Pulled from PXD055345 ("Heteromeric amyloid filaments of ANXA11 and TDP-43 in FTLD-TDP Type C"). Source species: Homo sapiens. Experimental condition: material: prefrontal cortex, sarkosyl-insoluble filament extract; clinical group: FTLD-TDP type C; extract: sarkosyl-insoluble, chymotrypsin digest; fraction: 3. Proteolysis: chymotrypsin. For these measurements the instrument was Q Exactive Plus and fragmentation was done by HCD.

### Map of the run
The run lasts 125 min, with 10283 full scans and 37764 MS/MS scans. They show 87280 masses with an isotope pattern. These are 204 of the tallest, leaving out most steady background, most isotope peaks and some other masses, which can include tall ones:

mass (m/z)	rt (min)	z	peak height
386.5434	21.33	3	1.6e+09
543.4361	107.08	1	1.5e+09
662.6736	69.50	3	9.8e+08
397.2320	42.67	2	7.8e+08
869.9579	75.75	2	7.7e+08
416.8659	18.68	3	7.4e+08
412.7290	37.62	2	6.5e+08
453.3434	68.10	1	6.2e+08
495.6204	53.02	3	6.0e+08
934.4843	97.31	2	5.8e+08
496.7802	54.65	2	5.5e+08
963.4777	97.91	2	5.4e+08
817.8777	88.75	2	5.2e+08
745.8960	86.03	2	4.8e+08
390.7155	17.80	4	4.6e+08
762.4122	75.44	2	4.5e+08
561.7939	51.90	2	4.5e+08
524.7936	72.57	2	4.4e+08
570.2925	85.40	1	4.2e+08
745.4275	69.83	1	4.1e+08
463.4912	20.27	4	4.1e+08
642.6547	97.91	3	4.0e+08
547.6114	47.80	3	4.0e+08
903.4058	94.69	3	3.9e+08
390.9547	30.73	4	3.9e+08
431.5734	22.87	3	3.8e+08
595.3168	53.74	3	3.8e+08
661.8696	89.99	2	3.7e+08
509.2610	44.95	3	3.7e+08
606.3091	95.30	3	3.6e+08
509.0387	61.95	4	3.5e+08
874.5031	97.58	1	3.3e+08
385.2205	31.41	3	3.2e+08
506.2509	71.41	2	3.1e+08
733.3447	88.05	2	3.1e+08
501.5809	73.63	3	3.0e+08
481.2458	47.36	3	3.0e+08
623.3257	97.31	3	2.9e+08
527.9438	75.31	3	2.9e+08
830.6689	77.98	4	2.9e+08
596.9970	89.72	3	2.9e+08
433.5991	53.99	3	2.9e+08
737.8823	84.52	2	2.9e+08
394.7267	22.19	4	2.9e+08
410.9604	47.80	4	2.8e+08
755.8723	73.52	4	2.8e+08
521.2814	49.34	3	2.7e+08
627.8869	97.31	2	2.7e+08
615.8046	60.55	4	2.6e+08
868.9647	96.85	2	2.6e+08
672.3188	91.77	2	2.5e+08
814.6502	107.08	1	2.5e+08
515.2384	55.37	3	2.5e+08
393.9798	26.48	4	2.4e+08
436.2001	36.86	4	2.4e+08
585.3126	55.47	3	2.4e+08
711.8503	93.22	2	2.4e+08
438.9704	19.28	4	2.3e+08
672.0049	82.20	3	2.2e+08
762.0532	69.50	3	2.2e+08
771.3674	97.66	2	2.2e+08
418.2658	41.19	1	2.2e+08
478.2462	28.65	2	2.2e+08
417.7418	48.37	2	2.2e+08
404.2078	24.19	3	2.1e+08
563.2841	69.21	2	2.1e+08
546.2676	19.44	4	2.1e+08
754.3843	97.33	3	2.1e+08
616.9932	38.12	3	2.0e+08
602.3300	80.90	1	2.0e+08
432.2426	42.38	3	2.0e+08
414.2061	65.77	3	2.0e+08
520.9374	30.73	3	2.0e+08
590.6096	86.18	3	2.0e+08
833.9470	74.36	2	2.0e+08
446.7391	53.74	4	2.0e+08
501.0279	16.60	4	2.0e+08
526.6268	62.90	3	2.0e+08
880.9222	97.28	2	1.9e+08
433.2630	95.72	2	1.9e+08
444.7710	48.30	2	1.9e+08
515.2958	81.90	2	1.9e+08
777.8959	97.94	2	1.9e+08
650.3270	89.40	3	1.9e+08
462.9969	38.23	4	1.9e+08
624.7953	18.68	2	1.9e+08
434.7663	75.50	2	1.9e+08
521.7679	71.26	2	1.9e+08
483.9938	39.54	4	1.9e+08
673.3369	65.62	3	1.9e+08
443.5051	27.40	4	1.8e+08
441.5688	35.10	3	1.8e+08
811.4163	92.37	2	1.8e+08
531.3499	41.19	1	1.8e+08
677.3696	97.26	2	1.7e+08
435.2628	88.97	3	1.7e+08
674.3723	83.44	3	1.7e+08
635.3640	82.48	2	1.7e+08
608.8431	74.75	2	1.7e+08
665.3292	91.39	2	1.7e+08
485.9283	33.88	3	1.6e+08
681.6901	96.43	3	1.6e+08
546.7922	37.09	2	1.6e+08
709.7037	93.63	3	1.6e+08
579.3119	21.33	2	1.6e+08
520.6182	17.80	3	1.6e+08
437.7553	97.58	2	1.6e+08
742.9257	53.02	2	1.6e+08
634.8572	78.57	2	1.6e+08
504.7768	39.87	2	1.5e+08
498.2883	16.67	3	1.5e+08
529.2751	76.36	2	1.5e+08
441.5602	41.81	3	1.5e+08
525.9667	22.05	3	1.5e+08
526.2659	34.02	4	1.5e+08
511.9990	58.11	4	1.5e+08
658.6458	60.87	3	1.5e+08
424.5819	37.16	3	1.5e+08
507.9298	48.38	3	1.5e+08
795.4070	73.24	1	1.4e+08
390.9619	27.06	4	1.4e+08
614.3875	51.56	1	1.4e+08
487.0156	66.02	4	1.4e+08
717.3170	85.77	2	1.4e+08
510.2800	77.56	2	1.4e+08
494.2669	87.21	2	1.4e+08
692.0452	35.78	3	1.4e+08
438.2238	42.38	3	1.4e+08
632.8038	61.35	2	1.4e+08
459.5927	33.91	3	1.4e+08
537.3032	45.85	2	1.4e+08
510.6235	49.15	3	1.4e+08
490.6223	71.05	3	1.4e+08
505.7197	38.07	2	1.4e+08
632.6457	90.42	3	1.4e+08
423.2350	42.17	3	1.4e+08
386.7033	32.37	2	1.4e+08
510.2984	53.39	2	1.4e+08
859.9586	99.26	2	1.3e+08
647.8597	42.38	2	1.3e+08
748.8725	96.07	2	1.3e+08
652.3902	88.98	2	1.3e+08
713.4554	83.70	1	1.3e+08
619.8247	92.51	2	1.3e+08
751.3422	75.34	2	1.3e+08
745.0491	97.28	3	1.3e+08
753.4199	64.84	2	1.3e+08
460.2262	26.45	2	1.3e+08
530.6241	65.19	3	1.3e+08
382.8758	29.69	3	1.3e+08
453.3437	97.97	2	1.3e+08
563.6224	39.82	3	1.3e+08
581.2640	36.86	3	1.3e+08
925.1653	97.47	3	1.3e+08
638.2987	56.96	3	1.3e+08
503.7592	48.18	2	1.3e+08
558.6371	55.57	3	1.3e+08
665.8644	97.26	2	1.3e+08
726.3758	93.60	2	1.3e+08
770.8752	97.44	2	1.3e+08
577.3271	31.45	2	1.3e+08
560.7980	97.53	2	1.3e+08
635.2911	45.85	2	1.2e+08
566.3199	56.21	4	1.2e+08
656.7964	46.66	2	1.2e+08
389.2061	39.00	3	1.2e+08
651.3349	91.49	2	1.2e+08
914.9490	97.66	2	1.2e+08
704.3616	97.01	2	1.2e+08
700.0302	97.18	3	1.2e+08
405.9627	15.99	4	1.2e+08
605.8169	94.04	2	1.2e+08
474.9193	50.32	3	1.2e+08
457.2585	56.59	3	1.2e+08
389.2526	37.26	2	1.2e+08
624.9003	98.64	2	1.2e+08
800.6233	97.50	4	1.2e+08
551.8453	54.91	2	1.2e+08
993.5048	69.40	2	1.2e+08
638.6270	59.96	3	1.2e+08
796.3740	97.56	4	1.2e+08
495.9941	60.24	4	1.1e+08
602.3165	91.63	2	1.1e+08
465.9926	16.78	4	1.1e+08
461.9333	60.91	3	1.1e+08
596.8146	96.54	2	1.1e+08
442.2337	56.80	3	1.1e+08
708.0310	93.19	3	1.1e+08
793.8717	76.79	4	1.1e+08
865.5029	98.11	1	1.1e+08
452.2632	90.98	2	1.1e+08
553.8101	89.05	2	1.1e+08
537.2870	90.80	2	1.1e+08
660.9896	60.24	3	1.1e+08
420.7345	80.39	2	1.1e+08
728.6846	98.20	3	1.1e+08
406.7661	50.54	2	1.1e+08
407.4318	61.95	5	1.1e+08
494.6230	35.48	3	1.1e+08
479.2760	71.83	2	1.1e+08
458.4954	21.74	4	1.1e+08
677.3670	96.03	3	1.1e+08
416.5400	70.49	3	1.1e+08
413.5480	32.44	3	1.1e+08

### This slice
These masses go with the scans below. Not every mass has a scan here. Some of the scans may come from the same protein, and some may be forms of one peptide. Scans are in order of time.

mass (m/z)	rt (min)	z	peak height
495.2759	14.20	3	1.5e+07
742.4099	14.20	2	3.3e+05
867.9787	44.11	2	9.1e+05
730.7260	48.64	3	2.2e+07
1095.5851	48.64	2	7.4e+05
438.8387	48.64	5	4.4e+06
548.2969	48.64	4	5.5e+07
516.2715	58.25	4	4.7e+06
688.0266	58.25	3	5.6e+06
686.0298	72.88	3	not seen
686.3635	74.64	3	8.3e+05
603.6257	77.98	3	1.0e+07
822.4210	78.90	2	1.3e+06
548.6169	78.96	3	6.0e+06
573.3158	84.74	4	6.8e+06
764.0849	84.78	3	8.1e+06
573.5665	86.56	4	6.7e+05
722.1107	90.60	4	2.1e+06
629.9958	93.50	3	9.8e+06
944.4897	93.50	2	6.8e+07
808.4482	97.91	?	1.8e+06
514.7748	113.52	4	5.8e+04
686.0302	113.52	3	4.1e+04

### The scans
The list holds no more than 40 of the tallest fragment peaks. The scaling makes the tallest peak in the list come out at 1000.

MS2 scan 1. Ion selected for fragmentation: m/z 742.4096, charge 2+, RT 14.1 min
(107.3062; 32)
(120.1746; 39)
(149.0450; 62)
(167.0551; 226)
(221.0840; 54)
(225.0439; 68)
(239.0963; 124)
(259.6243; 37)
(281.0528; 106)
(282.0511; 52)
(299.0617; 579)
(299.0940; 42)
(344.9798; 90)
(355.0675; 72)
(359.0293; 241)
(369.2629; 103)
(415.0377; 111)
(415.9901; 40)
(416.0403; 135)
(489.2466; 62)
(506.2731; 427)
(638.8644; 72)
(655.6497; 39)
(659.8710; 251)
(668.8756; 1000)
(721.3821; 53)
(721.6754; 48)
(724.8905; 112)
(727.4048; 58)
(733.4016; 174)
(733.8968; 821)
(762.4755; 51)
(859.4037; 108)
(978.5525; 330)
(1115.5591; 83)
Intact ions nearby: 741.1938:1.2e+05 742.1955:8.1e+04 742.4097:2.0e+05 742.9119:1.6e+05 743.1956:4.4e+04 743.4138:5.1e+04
Call: VLRQKHSEPSRF
Confidence: very likely
From: Neurofilament light polypeptide (NEFL, P07196)
Fragment matches:
(107.3062; 32) (?)
(120.1746; 39) (?)
(149.0450; 62) (?)
(167.0551; 226) (?)
(221.0840; 54) (?)
(225.0439; 68) (?)
(239.0963; 124) (?)
(259.6243; 37) (?)
(281.0528; 106) (?)
(282.0511; 52) (?)
(299.0617; 579) (?)
(299.0940; 42) (?)
(344.9798; 90) (?)
(355.0675; 72) (?)
(359.0293; 241) (?)
(369.2629; 103) (b3)
(415.0377; 111) (?)
(415.9901; 40) (?)
(416.0403; 135) (?)
(489.2466; 62) (y4-NH3)
(506.2731; 427) (y4)
(638.8644; 72) (?)
(655.6497; 39) (?)
(659.8710; 251) (b11++)
(668.8756; 1000) (?)
(721.3821; 53) (?)
(721.6754; 48) (?)
(724.8905; 112) (?)
(727.4048; 58) (?)
(733.4016; 174) (precursor-H2O++)
(733.8968; 821) (precursor-NH3++)
(762.4755; 51) (b6)
(859.4037; 108) (y7)
(978.5525; 330) (b8)
(1115.5591; 83) (y9)

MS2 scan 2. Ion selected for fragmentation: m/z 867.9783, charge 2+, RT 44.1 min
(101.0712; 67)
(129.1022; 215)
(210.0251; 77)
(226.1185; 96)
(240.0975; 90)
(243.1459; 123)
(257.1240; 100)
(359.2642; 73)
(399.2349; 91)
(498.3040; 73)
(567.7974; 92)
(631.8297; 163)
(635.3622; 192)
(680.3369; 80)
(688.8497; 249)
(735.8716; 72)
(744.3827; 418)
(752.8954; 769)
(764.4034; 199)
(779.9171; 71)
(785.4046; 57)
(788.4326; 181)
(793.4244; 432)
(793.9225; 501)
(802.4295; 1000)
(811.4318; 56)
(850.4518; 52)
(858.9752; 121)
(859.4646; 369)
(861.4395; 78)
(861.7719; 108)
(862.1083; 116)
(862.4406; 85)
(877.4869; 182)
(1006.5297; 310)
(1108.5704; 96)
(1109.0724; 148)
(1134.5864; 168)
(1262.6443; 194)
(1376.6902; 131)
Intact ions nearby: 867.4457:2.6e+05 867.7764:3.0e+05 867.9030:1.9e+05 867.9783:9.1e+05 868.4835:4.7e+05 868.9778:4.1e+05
Call: IERVHELEQQNKVL
Confidence: near certain
From: Neurofilament light polypeptide (NEFL, P07196)
Fragment matches:
(101.0712; 67) (imm(Q))
(129.1022; 215) (?)
(210.0251; 77) (?)
(226.1185; 96) (?)
(240.0975; 90) (?)
(243.1459; 123) (int(NK))
(257.1240; 100) (int(QQ))
(359.2642; 73) (y3)
(399.2349; 91) (b3)
(498.3040; 73) (b4)
(567.7974; 92) (b9++)
(631.8297; 163) (b10++)
(635.3622; 192) (b5)
(680.3369; 80) (b11-NH3++)
(688.8497; 249) (b11++)
(735.8716; 72) (?)
(744.3827; 418) (b12-NH3++)
(752.8954; 769) (b12++)
(764.4034; 199) (b6)
(779.9171; 71) (?)
(785.4046; 57) (?)
(788.4326; 181) (?)
(793.4244; 432) (b13-H2O++)
(793.9225; 501) (b13-NH3++)
(802.4295; 1000) (b13++)
(811.4318; 56) (y13++)
(850.4518; 52) (?)
(858.9752; 121) (precursor-H2O++)
(859.4646; 369) (precursor-NH3++)
(861.4395; 78) (?)
(861.7719; 108) (?)
(862.1083; 116) (?)
(862.4406; 85) (?)
(877.4869; 182) (b7)
(1006.5297; 310) (b8)
(1108.5704; 96) (?)
(1109.0724; 148) (?)
(1134.5864; 168) (b9)
(1262.6443; 194) (b10)
(1376.6902; 131) (b11)

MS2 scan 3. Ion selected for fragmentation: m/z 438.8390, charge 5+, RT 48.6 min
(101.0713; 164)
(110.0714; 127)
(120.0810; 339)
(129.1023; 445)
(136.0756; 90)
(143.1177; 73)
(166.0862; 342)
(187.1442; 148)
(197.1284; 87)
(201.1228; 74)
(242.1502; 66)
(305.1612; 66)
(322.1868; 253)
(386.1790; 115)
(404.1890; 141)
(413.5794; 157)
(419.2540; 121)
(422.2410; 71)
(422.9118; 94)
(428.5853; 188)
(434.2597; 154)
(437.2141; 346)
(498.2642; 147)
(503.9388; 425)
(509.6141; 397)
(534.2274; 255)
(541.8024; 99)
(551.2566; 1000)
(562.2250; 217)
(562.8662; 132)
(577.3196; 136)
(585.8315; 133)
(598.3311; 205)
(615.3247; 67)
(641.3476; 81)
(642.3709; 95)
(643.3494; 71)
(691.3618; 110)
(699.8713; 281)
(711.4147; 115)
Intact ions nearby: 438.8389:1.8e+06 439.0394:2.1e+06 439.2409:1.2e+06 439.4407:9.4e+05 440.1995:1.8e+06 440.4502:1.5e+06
Call: KSIRTQEKAQLQDLNDRF
Confidence: very likely
From: Neurofilament light polypeptide (NEFL, P07196)
Fragment matches:
(101.0713; 164) (imm(Q))
(110.0714; 127) (?)
(120.0810; 339) (imm(F))
(129.1023; 445) (?)
(136.0756; 90) (?)
(143.1177; 73) (?)
(166.0862; 342) (y1)
(187.1442; 148) (?)
(197.1284; 87) (?)
(201.1228; 74) (int(SI))
(242.1502; 66) (int(QL))
(305.1612; 66) (y2-NH3)
(322.1868; 253) (y2)
(386.1790; 115) (int(NDR))
(404.1890; 141) (?)
(413.5794; 157) (?)
(419.2540; 121) (?)
(422.2410; 71) (b7++)
(422.9118; 94) (?)
(428.5853; 188) (b11+++)
(434.2597; 154) (?)
(437.2141; 346) (y3)
(498.2642; 147) (?)
(503.9388; 425) (?)
(509.6141; 397) (b13+++)
(534.2274; 255) (y4-NH3)
(541.8024; 99) (?)
(551.2566; 1000) (y4)
(562.2250; 217) (?)
(562.8662; 132) (?)
(577.3196; 136) (b10-NH3++)
(585.8315; 133) (b10++)
(598.3311; 205) (?)
(615.3247; 67) (?)
(641.3476; 81) (?)
(642.3709; 95) (b11++)
(643.3494; 71) (?)
(691.3618; 110) (?)
(699.8713; 281) (?)
(711.4147; 115) (?)

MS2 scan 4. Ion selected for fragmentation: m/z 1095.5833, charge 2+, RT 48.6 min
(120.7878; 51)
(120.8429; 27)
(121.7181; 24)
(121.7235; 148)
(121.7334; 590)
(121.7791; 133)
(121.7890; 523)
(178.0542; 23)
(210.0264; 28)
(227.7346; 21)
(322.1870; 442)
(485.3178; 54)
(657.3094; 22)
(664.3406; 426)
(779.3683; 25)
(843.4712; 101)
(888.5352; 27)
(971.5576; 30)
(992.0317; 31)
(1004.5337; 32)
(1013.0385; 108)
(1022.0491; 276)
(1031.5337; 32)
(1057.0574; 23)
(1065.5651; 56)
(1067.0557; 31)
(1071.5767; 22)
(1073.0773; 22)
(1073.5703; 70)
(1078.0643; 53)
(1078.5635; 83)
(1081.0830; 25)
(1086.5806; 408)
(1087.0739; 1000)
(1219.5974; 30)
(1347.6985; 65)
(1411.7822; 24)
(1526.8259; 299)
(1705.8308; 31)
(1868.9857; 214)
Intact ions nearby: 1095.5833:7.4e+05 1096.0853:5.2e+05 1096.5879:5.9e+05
Call: KSIRTQEKAQLQDLNDRF
Confidence: very likely
From: Neurofilament light polypeptide (NEFL, P07196)
Fragment matches:
(120.7878; 51) (?)
(120.8429; 27) (?)
(121.7181; 24) (?)
(121.7235; 148) (?)
(121.7334; 590) (?)
(121.7791; 133) (?)
(121.7890; 523) (?)
(178.0542; 23) (?)
(210.0264; 28) (?)
(227.7346; 21) (?)
(322.1870; 442) (y2)
(485.3178; 54) (b4)
(657.3094; 22) (?)
(664.3406; 426) (y5)
(779.3683; 25) (y6)
(843.4712; 101) (b7)
(888.5352; 27) (?)
(971.5576; 30) (b8)
(992.0317; 31) (?)
(1004.5337; 32) (b17-NH3++)
(1013.0385; 108) (b17++)
(1022.0491; 276) (?)
(1031.5337; 32) (y17++)
(1057.0574; 23) (?)
(1065.5651; 56) (?)
(1067.0557; 31) (?)
(1071.5767; 22) (?)
(1073.0773; 22) (?)
(1073.5703; 70) (?)
(1078.0643; 53) (?)
(1078.5635; 83) (?)
(1081.0830; 25) (?)
(1086.5806; 408) (precursor-H2O++)
(1087.0739; 1000) (precursor-NH3++)
(1219.5974; 30) (y10)
(1347.6985; 65) (y11)
(1411.7822; 24) (b12)
(1526.8259; 299) (b13)
(1705.8308; 31) (y14)
(1868.9857; 214) (b16)

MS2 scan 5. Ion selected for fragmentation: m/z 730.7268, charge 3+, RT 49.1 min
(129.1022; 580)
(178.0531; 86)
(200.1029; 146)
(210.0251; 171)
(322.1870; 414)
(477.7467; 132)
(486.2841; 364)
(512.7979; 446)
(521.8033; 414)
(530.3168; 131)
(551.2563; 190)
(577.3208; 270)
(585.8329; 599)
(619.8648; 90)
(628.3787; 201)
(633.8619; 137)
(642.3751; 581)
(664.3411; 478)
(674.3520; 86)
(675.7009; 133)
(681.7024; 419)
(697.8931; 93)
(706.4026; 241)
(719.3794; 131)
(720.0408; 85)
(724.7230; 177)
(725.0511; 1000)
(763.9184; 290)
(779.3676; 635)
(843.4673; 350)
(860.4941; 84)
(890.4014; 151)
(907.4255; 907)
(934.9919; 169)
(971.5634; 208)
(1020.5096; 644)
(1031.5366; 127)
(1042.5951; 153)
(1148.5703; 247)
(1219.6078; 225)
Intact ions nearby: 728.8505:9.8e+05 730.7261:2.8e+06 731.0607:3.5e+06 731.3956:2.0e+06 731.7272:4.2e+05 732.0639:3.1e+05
The same neutral mass as scan 3, in a different charge state and at about the same time. Shared peaks include that scan's b10++, b11++, y2 and y4.
Call: KSIRTQEKAQLQDLNDRF
Confidence: near certain
From: Neurofilament light polypeptide (NEFL, P07196)
Fragment matches:
(129.1022; 580) (?)
(178.0531; 86) (?)
(200.1029; 146) (int(AQ))
(210.0251; 171) (?)
(322.1870; 414) (y2)
(477.7467; 132) (?)
(486.2841; 364) (b8++)
(512.7979; 446) (b9-H2O++)
(521.8033; 414) (b9++)
(530.3168; 131) (?)
(551.2563; 190) (y4)
(577.3208; 270) (b10-NH3++)
(585.8329; 599) (b10++)
(619.8648; 90) (?)
(628.3787; 201) (?)
(633.8619; 137) (b11-NH3++)
(642.3751; 581) (b11++)
(664.3411; 478) (y5)
(674.3520; 86) (y11++)
(675.7009; 133) (?)
(681.7024; 419) (?)
(697.8931; 93) (b12-NH3++)
(706.4026; 241) (b12++)
(719.3794; 131) (?)
(720.0408; 85) (?)
(724.7230; 177) (precursor-H2O+++)
(725.0511; 1000) (precursor-NH3+++)
(763.9184; 290) (b13++)
(779.3676; 635) (y6)
(843.4673; 350) (b7)
(860.4941; 84) (?)
(890.4014; 151) (y7-NH3)
(907.4255; 907) (y7)
(934.9919; 169) (b16++)
(971.5634; 208) (b8)
(1020.5096; 644) (y8)
(1031.5366; 127) (y17++)
(1042.5951; 153) (b9)
(1148.5703; 247) (y9)
(1219.6078; 225) (y10)

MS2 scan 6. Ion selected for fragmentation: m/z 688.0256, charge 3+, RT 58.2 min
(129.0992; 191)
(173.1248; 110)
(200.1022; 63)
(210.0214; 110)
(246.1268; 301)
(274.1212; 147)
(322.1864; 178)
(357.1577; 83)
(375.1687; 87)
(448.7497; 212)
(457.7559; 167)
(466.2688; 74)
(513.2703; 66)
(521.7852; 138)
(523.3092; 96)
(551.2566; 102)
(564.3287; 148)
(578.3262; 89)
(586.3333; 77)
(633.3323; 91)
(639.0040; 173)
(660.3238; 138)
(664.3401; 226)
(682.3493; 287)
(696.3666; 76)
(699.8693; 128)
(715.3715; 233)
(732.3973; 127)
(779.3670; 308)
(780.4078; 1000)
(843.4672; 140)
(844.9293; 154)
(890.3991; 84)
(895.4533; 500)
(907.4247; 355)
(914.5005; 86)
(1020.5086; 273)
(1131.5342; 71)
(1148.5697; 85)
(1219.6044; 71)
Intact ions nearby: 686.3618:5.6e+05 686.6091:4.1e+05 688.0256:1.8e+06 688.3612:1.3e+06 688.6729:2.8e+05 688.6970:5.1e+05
Compared with scan 4, the neutral mass is about 128.10 Da lighter. Shared peaks include scan 4's y2, y5, y6 and y10. Shifted by that mass: scan 4's b7 to 715.3715 (b6 here), b8 to 843.4672 (b7 here).
Call: SIRTQEKAQLQDLNDRF
Confidence: near certain
From: Neurofilament light polypeptide (NEFL, P07196)
Fragment matches:
(129.0992; 191) (?)
(173.1248; 110) (?)
(200.1022; 63) (int(AQ))
(210.0214; 110) (?)
(246.1268; 301) (?)
(274.1212; 147) (?)
(322.1864; 178) (y2)
(357.1577; 83) (?)
(375.1687; 87) (?)
(448.7497; 212) (b8-H2O++)
(457.7559; 167) (b8++)
(466.2688; 74) (?)
(513.2703; 66) (b9-NH3++)
(521.7852; 138) (b9++)
(523.3092; 96) (?)
(551.2566; 102) (y4)
(564.3287; 148) (?)
(578.3262; 89) (b10++)
(586.3333; 77) (b5)
(633.3323; 91) (?)
(639.0040; 173) (?)
(660.3238; 138) (?)
(664.3401; 226) (y5)
(682.3493; 287) (precursor-NH3+++)
(696.3666; 76) (?)
(699.8693; 128) (b12++)
(715.3715; 233) (b6)
(732.3973; 127) (?)
(779.3670; 308) (y6)
(780.4078; 1000) (?)
(843.4672; 140) (b7)
(844.9293; 154) (?)
(890.3991; 84) (y7-NH3)
(895.4533; 500) (?)
(907.4247; 355) (y7)
(914.5005; 86) (b8)
(1020.5086; 273) (y8)
(1131.5342; 71) (y9-NH3)
(1148.5697; 85) (y9)
(1219.6044; 71) (y10)

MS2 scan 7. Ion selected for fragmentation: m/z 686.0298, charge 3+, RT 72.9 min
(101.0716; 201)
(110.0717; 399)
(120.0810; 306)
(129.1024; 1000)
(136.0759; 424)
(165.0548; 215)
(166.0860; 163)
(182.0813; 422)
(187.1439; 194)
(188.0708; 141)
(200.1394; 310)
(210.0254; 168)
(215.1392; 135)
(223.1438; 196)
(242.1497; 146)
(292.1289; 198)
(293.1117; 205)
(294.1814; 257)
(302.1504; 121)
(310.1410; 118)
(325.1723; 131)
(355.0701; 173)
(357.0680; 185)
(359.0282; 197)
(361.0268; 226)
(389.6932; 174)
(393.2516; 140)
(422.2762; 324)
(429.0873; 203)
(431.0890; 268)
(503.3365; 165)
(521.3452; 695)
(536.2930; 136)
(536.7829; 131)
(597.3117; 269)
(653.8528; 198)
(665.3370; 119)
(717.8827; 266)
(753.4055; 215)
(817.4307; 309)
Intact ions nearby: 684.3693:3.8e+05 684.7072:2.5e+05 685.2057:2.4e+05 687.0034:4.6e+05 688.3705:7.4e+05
Call: KKVHEEEIAELQAQIQY
Confidence: near certain
From: Neurofilament light polypeptide (NEFL, P07196)
Fragment matches:
(101.0716; 201) (imm(Q))
(110.0717; 399) (imm(H))
(120.0810; 306) (?)
(129.1024; 1000) (b2++)
(136.0759; 424) (imm(Y))
(165.0548; 215) (?)
(166.0860; 163) (?)
(182.0813; 422) (y1)
(187.1439; 194) (?)
(188.0708; 141) (?)
(200.1394; 310) (?)
(210.0254; 168) (?)
(215.1392; 135) (?)
(223.1438; 196) (?)
(242.1497; 146) (?)
(292.1289; 198) (y2-H2O)
(293.1117; 205) (y2-NH3)
(294.1814; 257) (?)
(302.1504; 121) (?)
(310.1410; 118) (y2)
(325.1723; 131) (?)
(355.0701; 173) (?)
(357.0680; 185) (?)
(359.0282; 197) (?)
(361.0268; 226) (?)
(389.6932; 174) (?)
(393.2516; 140) (?)
(422.2762; 324) (?)
(429.0873; 203) (?)
(431.0890; 268) (?)
(503.3365; 165) (?)
(521.3452; 695) (?)
(536.2930; 136) (?)
(536.7829; 131) (?)
(597.3117; 269) (b10++)
(653.8528; 198) (b11++)
(665.3370; 119) (?)
(717.8827; 266) (b12++)
(753.4055; 215) (b13++)
(817.4307; 309) (b14++)

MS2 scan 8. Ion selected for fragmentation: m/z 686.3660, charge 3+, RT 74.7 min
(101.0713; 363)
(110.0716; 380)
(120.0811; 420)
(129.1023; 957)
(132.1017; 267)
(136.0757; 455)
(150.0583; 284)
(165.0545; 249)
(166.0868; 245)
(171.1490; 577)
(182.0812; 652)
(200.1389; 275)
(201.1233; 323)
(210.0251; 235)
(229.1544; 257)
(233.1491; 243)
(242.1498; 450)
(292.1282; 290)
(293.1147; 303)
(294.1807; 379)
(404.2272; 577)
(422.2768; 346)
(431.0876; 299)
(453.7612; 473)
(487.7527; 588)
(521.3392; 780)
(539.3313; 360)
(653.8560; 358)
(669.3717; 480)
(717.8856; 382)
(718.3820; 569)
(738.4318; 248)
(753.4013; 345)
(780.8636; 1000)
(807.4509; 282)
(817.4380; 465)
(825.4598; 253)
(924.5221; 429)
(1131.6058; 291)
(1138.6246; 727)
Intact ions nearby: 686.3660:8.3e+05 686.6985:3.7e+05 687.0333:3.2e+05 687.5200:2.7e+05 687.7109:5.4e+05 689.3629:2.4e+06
Call: KKVHEEEIAELQAQIQY selected as M+1
Confidence: very likely
From: Neurofilament light polypeptide (NEFL, P07196)
Fragment matches:
(101.0713; 363) (imm(Q))
(110.0716; 380) (imm(H))
(120.0811; 420) (?)
(129.1023; 957) (b2++)
(132.1017; 267) (?)
(136.0757; 455) (imm(Y))
(150.0583; 284) (?)
(165.0545; 249) (?)
(166.0868; 245) (?)
(171.1490; 577) (?)
(182.0812; 652) (y1)
(200.1389; 275) (?)
(201.1233; 323) (?)
(210.0251; 235) (?)
(229.1544; 257) (?)
(233.1491; 243) (?)
(242.1498; 450) (?)
(292.1282; 290) (y2-H2O)
(293.1147; 303) (y2-NH3)
(294.1807; 379) (?)
(404.2272; 577) (?)
(422.2768; 346) (?)
(431.0876; 299) (?)
(453.7612; 473) (?)
(487.7527; 588) (?)
(521.3392; 780) (?)
(539.3313; 360) (?)
(653.8560; 358) (b11++)
(669.3717; 480) (?)
(717.8856; 382) (b12++)
(718.3820; 569) (b12++ 13C)
(738.4318; 248) (?)
(753.4013; 345) (b13++)
(780.8636; 1000) (?)
(807.4509; 282) (?)
(817.4380; 465) (b14++)
(825.4598; 253) (?)
(924.5221; 429) (?)
(1131.6058; 291) (?)
(1138.6246; 727) (?)

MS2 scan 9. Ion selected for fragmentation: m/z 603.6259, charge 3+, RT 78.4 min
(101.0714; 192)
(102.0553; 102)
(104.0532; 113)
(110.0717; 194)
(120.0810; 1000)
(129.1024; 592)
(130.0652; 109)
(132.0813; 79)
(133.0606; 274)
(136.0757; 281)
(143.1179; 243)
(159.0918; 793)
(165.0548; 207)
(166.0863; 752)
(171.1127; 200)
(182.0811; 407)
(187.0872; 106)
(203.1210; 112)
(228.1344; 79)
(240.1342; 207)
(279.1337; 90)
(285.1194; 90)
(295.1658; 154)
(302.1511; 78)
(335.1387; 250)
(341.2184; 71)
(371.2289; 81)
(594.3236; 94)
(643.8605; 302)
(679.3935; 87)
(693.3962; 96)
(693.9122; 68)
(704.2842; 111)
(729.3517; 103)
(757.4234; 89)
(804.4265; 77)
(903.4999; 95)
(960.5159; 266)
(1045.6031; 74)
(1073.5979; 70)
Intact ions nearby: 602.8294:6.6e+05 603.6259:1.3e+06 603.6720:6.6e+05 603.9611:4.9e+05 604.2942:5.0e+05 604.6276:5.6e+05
Call: EKLAAKNMQNAEEWF
Confidence: toss-up
From: Neurofilament light polypeptide (NEFL, P07196), if the peptide is right
Fragment matches:
(101.0714; 192) (imm(Q))
(102.0553; 102) (a1)
(104.0532; 113) (imm(M))
(110.0717; 194) (?)
(120.0810; 1000) (imm(F))
(129.1024; 592) (?)
(130.0652; 109) (?)
(132.0813; 79) (?)
(133.0606; 274) (?)
(136.0757; 281) (?)
(143.1179; 243) (?)
(159.0918; 793) (imm(W))
(165.0548; 207) (?)
(166.0863; 752) (y1)
(171.1127; 200) (?)
(182.0811; 407) (?)
(187.0872; 106) (?)
(203.1210; 112) (?)
(228.1344; 79) (?)
(240.1342; 207) (b2-H2O)
(279.1337; 90) (?)
(285.1194; 90) (?)
(295.1658; 154) (?)
(302.1511; 78) (?)
(335.1387; 250) (?)
(341.2184; 71) (?)
(371.2289; 81) (b3)
(594.3236; 94) (?)
(643.8605; 302) (?)
(679.3935; 87) (?)
(693.3962; 96) (?)
(693.9122; 68) (?)
(704.2842; 111) (?)
(729.3517; 103) (b13++)
(757.4234; 89) (?)
(804.4265; 77) (?)
(903.4999; 95) (?)
(960.5159; 266) (?)
(1045.6031; 74) (?)
(1073.5979; 70) (?)

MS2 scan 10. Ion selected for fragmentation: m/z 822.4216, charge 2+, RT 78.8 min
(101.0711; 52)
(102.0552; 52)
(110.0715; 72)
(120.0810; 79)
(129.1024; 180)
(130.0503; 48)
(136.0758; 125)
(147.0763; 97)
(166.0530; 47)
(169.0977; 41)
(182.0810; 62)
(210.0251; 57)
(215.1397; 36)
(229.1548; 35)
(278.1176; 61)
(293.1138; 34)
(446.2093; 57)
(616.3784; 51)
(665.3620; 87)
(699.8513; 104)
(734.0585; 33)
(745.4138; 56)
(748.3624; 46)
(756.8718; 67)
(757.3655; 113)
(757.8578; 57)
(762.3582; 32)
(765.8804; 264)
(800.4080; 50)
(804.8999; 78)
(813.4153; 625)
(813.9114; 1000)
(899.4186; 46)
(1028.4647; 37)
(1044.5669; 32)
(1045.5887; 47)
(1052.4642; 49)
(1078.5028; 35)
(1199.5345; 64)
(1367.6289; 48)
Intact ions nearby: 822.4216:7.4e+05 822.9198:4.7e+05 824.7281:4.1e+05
Call: QGEREGLEETLRNL
Confidence: very likely
From: Neurofilament light polypeptide (NEFL, P07196)
Fragment matches:
(101.0711; 52) (a1)
(102.0552; 52) (imm(E))
(110.0715; 72) (?)
(120.0810; 79) (?)
(129.1024; 180) (?)
(130.0503; 48) (?)
(136.0758; 125) (?)
(147.0763; 97) (?)
(166.0530; 47) (?)
(169.0977; 41) (?)
(182.0810; 62) (?)
(210.0251; 57) (?)
(215.1397; 36) (int(TL))
(229.1548; 35) (?)
(278.1176; 61) (?)
(293.1138; 34) (?)
(446.2093; 57) (?)
(616.3784; 51) (y5)
(665.3620; 87) (y11++)
(699.8513; 104) (b12++)
(734.0585; 33) (?)
(745.4138; 56) (y6)
(748.3624; 46) (b13-NH3++)
(756.8718; 67) (b13++)
(757.3655; 113) (?)
(757.8578; 57) (?)
(762.3582; 32) (?)
(765.8804; 264) (?)
(800.4080; 50) (?)
(804.8999; 78) (?)
(813.4153; 625) (precursor-H2O++)
(813.9114; 1000) (precursor-NH3++)
(899.4186; 46) (b8)
(1028.4647; 37) (b9)
(1044.5669; 32) (y9)
(1045.5887; 47) (?)
(1052.4642; 49) (?)
(1078.5028; 35) (?)
(1199.5345; 64) (?)
(1367.6289; 48) (?)

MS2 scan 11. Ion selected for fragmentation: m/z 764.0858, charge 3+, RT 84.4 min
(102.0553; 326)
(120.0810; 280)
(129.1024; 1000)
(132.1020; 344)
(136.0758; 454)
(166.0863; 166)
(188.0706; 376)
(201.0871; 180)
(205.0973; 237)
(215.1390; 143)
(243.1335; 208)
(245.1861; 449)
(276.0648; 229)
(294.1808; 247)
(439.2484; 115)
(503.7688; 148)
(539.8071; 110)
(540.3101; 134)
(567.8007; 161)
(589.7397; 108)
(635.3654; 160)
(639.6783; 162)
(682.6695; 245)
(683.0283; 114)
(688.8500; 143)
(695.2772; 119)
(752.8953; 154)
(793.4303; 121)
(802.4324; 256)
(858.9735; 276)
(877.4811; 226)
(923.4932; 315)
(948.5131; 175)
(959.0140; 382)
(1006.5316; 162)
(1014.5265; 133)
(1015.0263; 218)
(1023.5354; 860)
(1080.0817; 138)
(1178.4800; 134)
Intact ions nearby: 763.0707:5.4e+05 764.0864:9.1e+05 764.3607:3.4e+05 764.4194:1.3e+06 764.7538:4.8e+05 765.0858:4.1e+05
Relative to scan 2, this peptide measures about 555.29 Da heavier. The peaks in common include that scan's b5, b7, b8, b9++, b11++, b12++ and b13++.
Call: IERVHELEQQNKVLEAELL
Confidence: near certain
From: Neurofilament light polypeptide (NEFL, P07196)
Fragment matches:
(102.0553; 326) (imm(E))
(120.0810; 280) (?)
(129.1024; 1000) (?)
(132.1020; 344) (y1)
(136.0758; 454) (?)
(166.0863; 166) (?)
(188.0706; 376) (?)
(201.0871; 180) (int(EA))
(205.0973; 237) (?)
(215.1390; 143) (a2)
(243.1335; 208) (b2)
(245.1861; 449) (y2)
(276.0648; 229) (?)
(294.1808; 247) (?)
(439.2484; 115) (b7++)
(503.7688; 148) (b8++)
(539.8071; 110) (?)
(540.3101; 134) (?)
(567.8007; 161) (b9++)
(589.7397; 108) (?)
(635.3654; 160) (b5)
(639.6783; 162) (?)
(682.6695; 245) (?)
(683.0283; 114) (?)
(688.8500; 143) (b11++)
(695.2772; 119) (?)
(752.8953; 154) (b12++)
(793.4303; 121) (b13-H2O++)
(802.4324; 256) (b13++)
(858.9735; 276) (b14++)
(877.4811; 226) (b7)
(923.4932; 315) (b15++)
(948.5131; 175) (?)
(959.0140; 382) (b16++)
(1006.5316; 162) (b8)
(1014.5265; 133) (b17-H2O++)
(1015.0263; 218) (b17-NH3++)
(1023.5354; 860) (b17++)
(1080.0817; 138) (b18++)
(1178.4800; 134) (?)

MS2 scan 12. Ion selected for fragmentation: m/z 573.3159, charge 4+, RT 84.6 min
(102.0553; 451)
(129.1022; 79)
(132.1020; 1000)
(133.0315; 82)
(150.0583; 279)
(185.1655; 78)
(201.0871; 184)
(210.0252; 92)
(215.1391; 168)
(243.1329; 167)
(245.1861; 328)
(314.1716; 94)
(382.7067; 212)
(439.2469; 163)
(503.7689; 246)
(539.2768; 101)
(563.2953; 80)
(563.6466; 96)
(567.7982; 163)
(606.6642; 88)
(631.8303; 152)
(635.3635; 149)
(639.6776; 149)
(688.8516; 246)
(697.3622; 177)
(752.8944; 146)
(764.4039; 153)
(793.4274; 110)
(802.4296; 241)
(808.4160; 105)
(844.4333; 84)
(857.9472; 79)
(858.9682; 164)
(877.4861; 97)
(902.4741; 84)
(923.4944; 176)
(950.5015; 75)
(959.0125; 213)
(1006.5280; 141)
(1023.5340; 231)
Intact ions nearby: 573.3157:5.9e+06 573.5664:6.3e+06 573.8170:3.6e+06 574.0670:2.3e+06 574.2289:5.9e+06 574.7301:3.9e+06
Same neutral mass as scan 11, in a different charge state and at about the same time. The peaks in common include scan 11's b12++, b13++, b14++, b15++, b16++, b17++, y1 and y2.
Call: IERVHELEQQNKVLEAELL
Confidence: near certain
From: Neurofilament light polypeptide (NEFL, P07196)
Fragment matches:
(102.0553; 451) (imm(E))
(129.1022; 79) (?)
(132.1020; 1000) (y1)
(133.0315; 82) (?)
(150.0583; 279) (?)
(185.1655; 78) (?)
(201.0871; 184) (int(EA))
(210.0252; 92) (?)
(215.1391; 168) (a2)
(243.1329; 167) (b2)
(245.1861; 328) (y2)
(314.1716; 94) (int(LEA))
(382.7067; 212) (b6++)
(439.2469; 163) (b7++)
(503.7689; 246) (b8++)
(539.2768; 101) (?)
(563.2953; 80) (?)
(563.6466; 96) (?)
(567.7982; 163) (b9++)
(606.6642; 88) (?)
(631.8303; 152) (b10++)
(635.3635; 149) (b5)
(639.6776; 149) (b16+++)
(688.8516; 246) (b11++)
(697.3622; 177) (?)
(752.8944; 146) (b12++)
(764.4039; 153) (b6)
(793.4274; 110) (b13-H2O++)
(802.4296; 241) (b13++)
(808.4160; 105) (?)
(844.4333; 84) (?)
(857.9472; 79) (?)
(858.9682; 164) (b14++)
(877.4861; 97) (b7)
(902.4741; 84) (?)
(923.4944; 176) (b15++)
(950.5015; 75) (b16-NH3++)
(959.0125; 213) (b16++)
(1006.5280; 141) (b8)
(1023.5340; 231) (b17++)

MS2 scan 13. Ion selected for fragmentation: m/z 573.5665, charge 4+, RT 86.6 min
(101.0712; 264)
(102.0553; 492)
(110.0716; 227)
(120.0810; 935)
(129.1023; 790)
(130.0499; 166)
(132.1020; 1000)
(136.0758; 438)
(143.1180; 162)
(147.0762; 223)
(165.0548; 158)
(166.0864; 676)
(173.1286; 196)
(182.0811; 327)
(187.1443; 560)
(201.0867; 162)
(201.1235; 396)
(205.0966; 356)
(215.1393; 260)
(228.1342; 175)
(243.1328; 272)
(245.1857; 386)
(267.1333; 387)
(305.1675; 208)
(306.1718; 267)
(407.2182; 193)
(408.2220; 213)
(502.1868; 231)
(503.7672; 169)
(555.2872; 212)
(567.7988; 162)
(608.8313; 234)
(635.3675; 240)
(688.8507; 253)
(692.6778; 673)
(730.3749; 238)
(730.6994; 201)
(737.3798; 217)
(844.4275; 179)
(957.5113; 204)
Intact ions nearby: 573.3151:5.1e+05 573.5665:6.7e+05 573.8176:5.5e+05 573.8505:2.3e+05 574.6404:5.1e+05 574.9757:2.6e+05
Call: IERVHELEQQNKVLEAELL selected as M+1
Confidence: very likely
From: Neurofilament light polypeptide (NEFL, P07196)
Fragment matches:
(101.0712; 264) (imm(Q))
(102.0553; 492) (imm(E))
(110.0716; 227) (imm(H))
(120.0810; 935) (?)
(129.1023; 790) (?)
(130.0499; 166) (?)
(132.1020; 1000) (y1)
(136.0758; 438) (?)
(143.1180; 162) (?)
(147.0762; 223) (?)
(165.0548; 158) (?)
(166.0864; 676) (?)
(173.1286; 196) (?)
(182.0811; 327) (?)
(187.1443; 560) (?)
(201.0867; 162) (?)
(201.1235; 396) (?)
(205.0966; 356) (?)
(215.1393; 260) (a2)
(228.1342; 175) (?)
(243.1328; 272) (b2)
(245.1857; 386) (y2)
(267.1333; 387) (?)
(305.1675; 208) (?)
(306.1718; 267) (?)
(407.2182; 193) (?)
(408.2220; 213) (?)
(502.1868; 231) (?)
(503.7672; 169) (b8++)
(555.2872; 212) (?)
(567.7988; 162) (b9++)
(608.8313; 234) (?)
(635.3675; 240) (b5)
(688.8507; 253) (b11++)
(692.6778; 673) (?)
(730.3749; 238) (?)
(730.6994; 201) (?)
(737.3798; 217) (?)
(844.4275; 179) (?)
(957.5113; 204) (?)

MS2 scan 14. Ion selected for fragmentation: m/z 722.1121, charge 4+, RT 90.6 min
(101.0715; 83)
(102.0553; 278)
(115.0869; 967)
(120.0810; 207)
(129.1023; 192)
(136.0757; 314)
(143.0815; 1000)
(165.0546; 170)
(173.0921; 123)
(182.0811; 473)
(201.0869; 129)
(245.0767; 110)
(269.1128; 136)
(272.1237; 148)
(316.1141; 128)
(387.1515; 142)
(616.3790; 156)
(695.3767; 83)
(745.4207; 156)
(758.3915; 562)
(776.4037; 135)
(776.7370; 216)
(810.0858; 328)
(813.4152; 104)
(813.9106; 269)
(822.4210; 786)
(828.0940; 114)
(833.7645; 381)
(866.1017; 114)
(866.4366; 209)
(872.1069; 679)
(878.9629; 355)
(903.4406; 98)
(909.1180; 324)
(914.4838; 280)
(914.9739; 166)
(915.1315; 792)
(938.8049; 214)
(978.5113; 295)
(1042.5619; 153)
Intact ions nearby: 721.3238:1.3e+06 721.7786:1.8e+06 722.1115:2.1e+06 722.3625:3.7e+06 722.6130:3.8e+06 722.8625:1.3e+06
Call: AAEDATNEKQALQGEREGLEETLRNL
Confidence: near certain
From: Neurofilament light polypeptide (NEFL, P07196)
Fragment matches:
(101.0715; 83) (imm(Q))
(102.0553; 278) (imm(E))
(115.0869; 967) (a2)
(120.0810; 207) (?)
(129.1023; 192) (?)
(136.0757; 314) (?)
(143.0815; 1000) (b2)
(165.0546; 170) (?)
(173.0921; 123) (int(AT))
(182.0811; 473) (?)
(201.0869; 129) (int(AE))
(245.0767; 110) (int(ED))
(269.1128; 136) (?)
(272.1237; 148) (b3)
(316.1141; 128) (int(AED))
(387.1515; 142) (b4)
(616.3790; 156) (y5)
(695.3767; 83) (y18+++)
(745.4207; 156) (y6)
(758.3915; 562) (y13++)
(776.4037; 135) (y20+++)
(776.7370; 216) (y20+++ 13C)
(810.0858; 328) (y21+++)
(813.4152; 104) (y14-H2O++)
(813.9106; 269) (y14-NH3++)
(822.4210; 786) (y14++)
(828.0940; 114) (?)
(833.7645; 381) (y22+++)
(866.1017; 114) (?)
(866.4366; 209) (?)
(872.1069; 679) (y23+++)
(878.9629; 355) (y15++)
(903.4406; 98) (?)
(909.1180; 324) (?)
(914.4838; 280) (y16++)
(914.9739; 166) (?)
(915.1315; 792) (?)
(938.8049; 214) (y25+++)
(978.5113; 295) (y17++)
(1042.5619; 153) (y18++)

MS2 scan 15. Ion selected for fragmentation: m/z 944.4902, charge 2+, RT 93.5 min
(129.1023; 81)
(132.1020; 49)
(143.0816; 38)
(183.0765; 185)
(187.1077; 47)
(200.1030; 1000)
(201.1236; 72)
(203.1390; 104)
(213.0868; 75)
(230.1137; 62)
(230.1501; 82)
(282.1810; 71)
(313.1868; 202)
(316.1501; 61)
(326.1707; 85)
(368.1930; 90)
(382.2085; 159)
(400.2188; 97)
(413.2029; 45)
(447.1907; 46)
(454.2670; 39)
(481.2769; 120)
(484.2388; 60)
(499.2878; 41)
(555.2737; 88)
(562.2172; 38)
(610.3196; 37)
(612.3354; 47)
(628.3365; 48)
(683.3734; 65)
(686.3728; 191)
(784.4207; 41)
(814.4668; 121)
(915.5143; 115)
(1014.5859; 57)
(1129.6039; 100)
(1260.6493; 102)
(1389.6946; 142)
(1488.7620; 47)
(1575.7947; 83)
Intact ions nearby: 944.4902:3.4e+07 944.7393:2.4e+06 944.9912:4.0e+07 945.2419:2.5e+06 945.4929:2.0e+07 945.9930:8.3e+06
Call: AQISVEMDVTKPDLSAAL
Confidence: near certain
From: Neurofilament light polypeptide (NEFL, P07196)
Fragment matches:
(129.1023; 81) (?)
(132.1020; 49) (y1)
(143.0816; 38) (int(AA))
(183.0765; 185) (b2-NH3)
(187.1077; 47) (int(SV))
(200.1030; 1000) (b2)
(201.1236; 72) (int(IS))
(203.1390; 104) (y2)
(213.0868; 75) (int(PD))
(230.1137; 62) (int(SAA))
(230.1501; 82) (int(TK))
(282.1810; 71) (?)
(313.1868; 202) (b3)
(316.1501; 61) (int(SVE))
(326.1707; 85) (int(PDL))
(368.1930; 90) (?)
(382.2085; 159) (b4-H2O)
(400.2188; 97) (b4)
(413.2029; 45) (int(PDLS))
(447.1907; 46) (int(SVEM))
(454.2670; 39) (int(KPDL))
(481.2769; 120) (b5-H2O)
(484.2388; 60) (int(PDLSA))
(499.2878; 41) (b5)
(555.2737; 88) (int(PDLSAA))
(562.2172; 38) (?)
(610.3196; 37) (b6-H2O)
(612.3354; 47) (?)
(628.3365; 48) (b6)
(683.3734; 65) (?)
(686.3728; 191) (y7)
(784.4207; 41) (?)
(814.4668; 121) (y8)
(915.5143; 115) (y9)
(1014.5859; 57) (y10)
(1129.6039; 100) (y11)
(1260.6493; 102) (y12)
(1389.6946; 142) (y13)
(1488.7620; 47) (y14)
(1575.7947; 83) (y15)

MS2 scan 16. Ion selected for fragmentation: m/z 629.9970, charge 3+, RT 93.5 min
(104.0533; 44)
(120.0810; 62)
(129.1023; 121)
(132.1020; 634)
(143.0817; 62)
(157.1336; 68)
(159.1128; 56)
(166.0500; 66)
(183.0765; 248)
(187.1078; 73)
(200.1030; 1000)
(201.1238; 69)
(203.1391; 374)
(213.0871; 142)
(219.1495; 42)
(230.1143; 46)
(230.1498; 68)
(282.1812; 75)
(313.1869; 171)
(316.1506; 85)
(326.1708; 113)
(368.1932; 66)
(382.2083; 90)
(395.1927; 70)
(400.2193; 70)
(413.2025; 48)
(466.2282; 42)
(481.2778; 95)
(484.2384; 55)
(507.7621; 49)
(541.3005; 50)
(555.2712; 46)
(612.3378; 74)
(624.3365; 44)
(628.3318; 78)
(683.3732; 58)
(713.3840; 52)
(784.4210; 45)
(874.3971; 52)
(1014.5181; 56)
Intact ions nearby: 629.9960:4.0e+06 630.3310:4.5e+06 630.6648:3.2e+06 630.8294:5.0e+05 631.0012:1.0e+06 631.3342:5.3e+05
The same neutral mass as scan 15, in a different charge state and at about the same time. The peaks in common include scan 15's b2, b3, b4, b6, y1 and y2.
Call: AQISVEMDVTKPDLSAAL
Confidence: very likely
From: Neurofilament light polypeptide (NEFL, P07196)
Fragment matches:
(104.0533; 44) (imm(M))
(120.0810; 62) (?)
(129.1023; 121) (?)
(132.1020; 634) (y1)
(143.0817; 62) (int(AA))
(157.1336; 68) (?)
(159.1128; 56) (int(SV-CO))
(166.0500; 66) (?)
(183.0765; 248) (b2-NH3)
(187.1078; 73) (int(SV))
(200.1030; 1000) (b2)
(201.1238; 69) (int(IS))
(203.1391; 374) (y2)
(213.0871; 142) (int(PD))
(219.1495; 42) (?)
(230.1143; 46) (int(SAA))
(230.1498; 68) (int(TK))
(282.1812; 75) (?)
(313.1869; 171) (b3)
(316.1506; 85) (int(SVE))
(326.1708; 113) (int(PDL))
(368.1932; 66) (?)
(382.2083; 90) (b4-H2O)
(395.1927; 70) (?)
(400.2193; 70) (b4)
(413.2025; 48) (int(PDLS))
(466.2282; 42) (?)
(481.2778; 95) (b5-H2O)
(484.2384; 55) (int(PDLSA))
(507.7621; 49) (?)
(541.3005; 50) (?)
(555.2712; 46) (?)
(612.3378; 74) (?)
(624.3365; 44) (?)
(628.3318; 78) (b6)
(683.3732; 58) (?)
(713.3840; 52) (?)
(784.4210; 45) (?)
(874.3971; 52) (b8)
(1014.5181; 56) (?)

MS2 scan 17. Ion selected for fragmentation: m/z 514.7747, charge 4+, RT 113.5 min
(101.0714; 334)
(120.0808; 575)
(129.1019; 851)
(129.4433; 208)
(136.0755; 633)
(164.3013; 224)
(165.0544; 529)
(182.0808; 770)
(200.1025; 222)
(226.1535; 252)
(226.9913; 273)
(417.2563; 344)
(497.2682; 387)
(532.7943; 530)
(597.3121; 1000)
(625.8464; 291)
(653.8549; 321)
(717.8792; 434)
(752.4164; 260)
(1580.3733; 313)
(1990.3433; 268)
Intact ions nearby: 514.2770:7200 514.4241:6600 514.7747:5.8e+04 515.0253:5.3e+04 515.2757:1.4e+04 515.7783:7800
Same neutral mass as scan 7, at another charge, but 41 min later. The peaks in common include scan 7's b2++, b10++, b11++, b12++ and y1.
Call: KKVHEEEIAELQAQIQY
Confidence: very likely
From: Neurofilament light polypeptide (NEFL, P07196)
Fragment matches:
(101.0714; 334) (imm(Q))
(120.0808; 575) (?)
(129.1019; 851) (b2++)
(129.4433; 208) (?)
(136.0755; 633) (imm(Y))
(164.3013; 224) (?)
(165.0544; 529) (?)
(182.0808; 770) (y1)
(200.1025; 222) (int(QA))
(226.1535; 252) (?)
(226.9913; 273) (?)
(417.2563; 344) (?)
(497.2682; 387) (b8++)
(532.7943; 530) (b9++)
(597.3121; 1000) (b10++)
(625.8464; 291) (?)
(653.8549; 321) (b11++)
(717.8792; 434) (b12++)
(752.4164; 260) (?)
(1580.3733; 313) (?)
(1990.3433; 268) (?)

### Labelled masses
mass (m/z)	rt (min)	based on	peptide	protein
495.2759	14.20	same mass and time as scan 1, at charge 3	VLRQKHSEPSRF	NEFL
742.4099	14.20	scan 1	VLRQKHSEPSRF	NEFL
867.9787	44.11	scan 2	IERVHELEQQNKVL	NEFL
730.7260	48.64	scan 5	KSIRTQEKAQLQDLNDRF	NEFL
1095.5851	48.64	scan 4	KSIRTQEKAQLQDLNDRF	NEFL
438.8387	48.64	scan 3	KSIRTQEKAQLQDLNDRF	NEFL
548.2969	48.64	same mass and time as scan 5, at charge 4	KSIRTQEKAQLQDLNDRF	NEFL
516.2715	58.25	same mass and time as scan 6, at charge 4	SIRTQEKAQLQDLNDRF	NEFL
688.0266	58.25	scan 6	SIRTQEKAQLQDLNDRF	NEFL
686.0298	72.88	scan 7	KKVHEEEIAELQAQIQY	NEFL
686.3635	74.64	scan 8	KKVHEEEIAELQAQIQY selected as M+1	NEFL
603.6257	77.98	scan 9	EKLAAKNMQNAEEWF (uncertain)	NEFL, if the peptide is right
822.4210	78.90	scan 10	QGEREGLEETLRNL	NEFL
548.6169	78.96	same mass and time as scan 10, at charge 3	QGEREGLEETLRNL	NEFL
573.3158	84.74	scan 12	IERVHELEQQNKVLEAELL	NEFL
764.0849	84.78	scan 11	IERVHELEQQNKVLEAELL	NEFL
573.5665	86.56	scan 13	IERVHELEQQNKVLEAELL selected as M+1	NEFL
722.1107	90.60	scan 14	AAEDATNEKQALQGEREGLEETLRNL	NEFL
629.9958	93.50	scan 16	AQISVEMDVTKPDLSAAL	NEFL
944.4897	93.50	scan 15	AQISVEMDVTKPDLSAAL	NEFL
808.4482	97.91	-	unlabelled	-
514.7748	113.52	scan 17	KKVHEEEIAELQAQIQY	NEFL
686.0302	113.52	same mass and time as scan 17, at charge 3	KKVHEEEIAELQAQIQY	NEFL

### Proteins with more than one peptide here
- Scans 1, 2, 3, 4, 5, 6, 7, 8, 10, 11, 12, 13, 14, 15, 16 and 17: 9 peptides of Neurofilament light polypeptide (NEFL, P07196). These scans cover residues 84-101, 105-135, 149-174 and 224-258 of its 543 residues. Scan 9 may belong here too.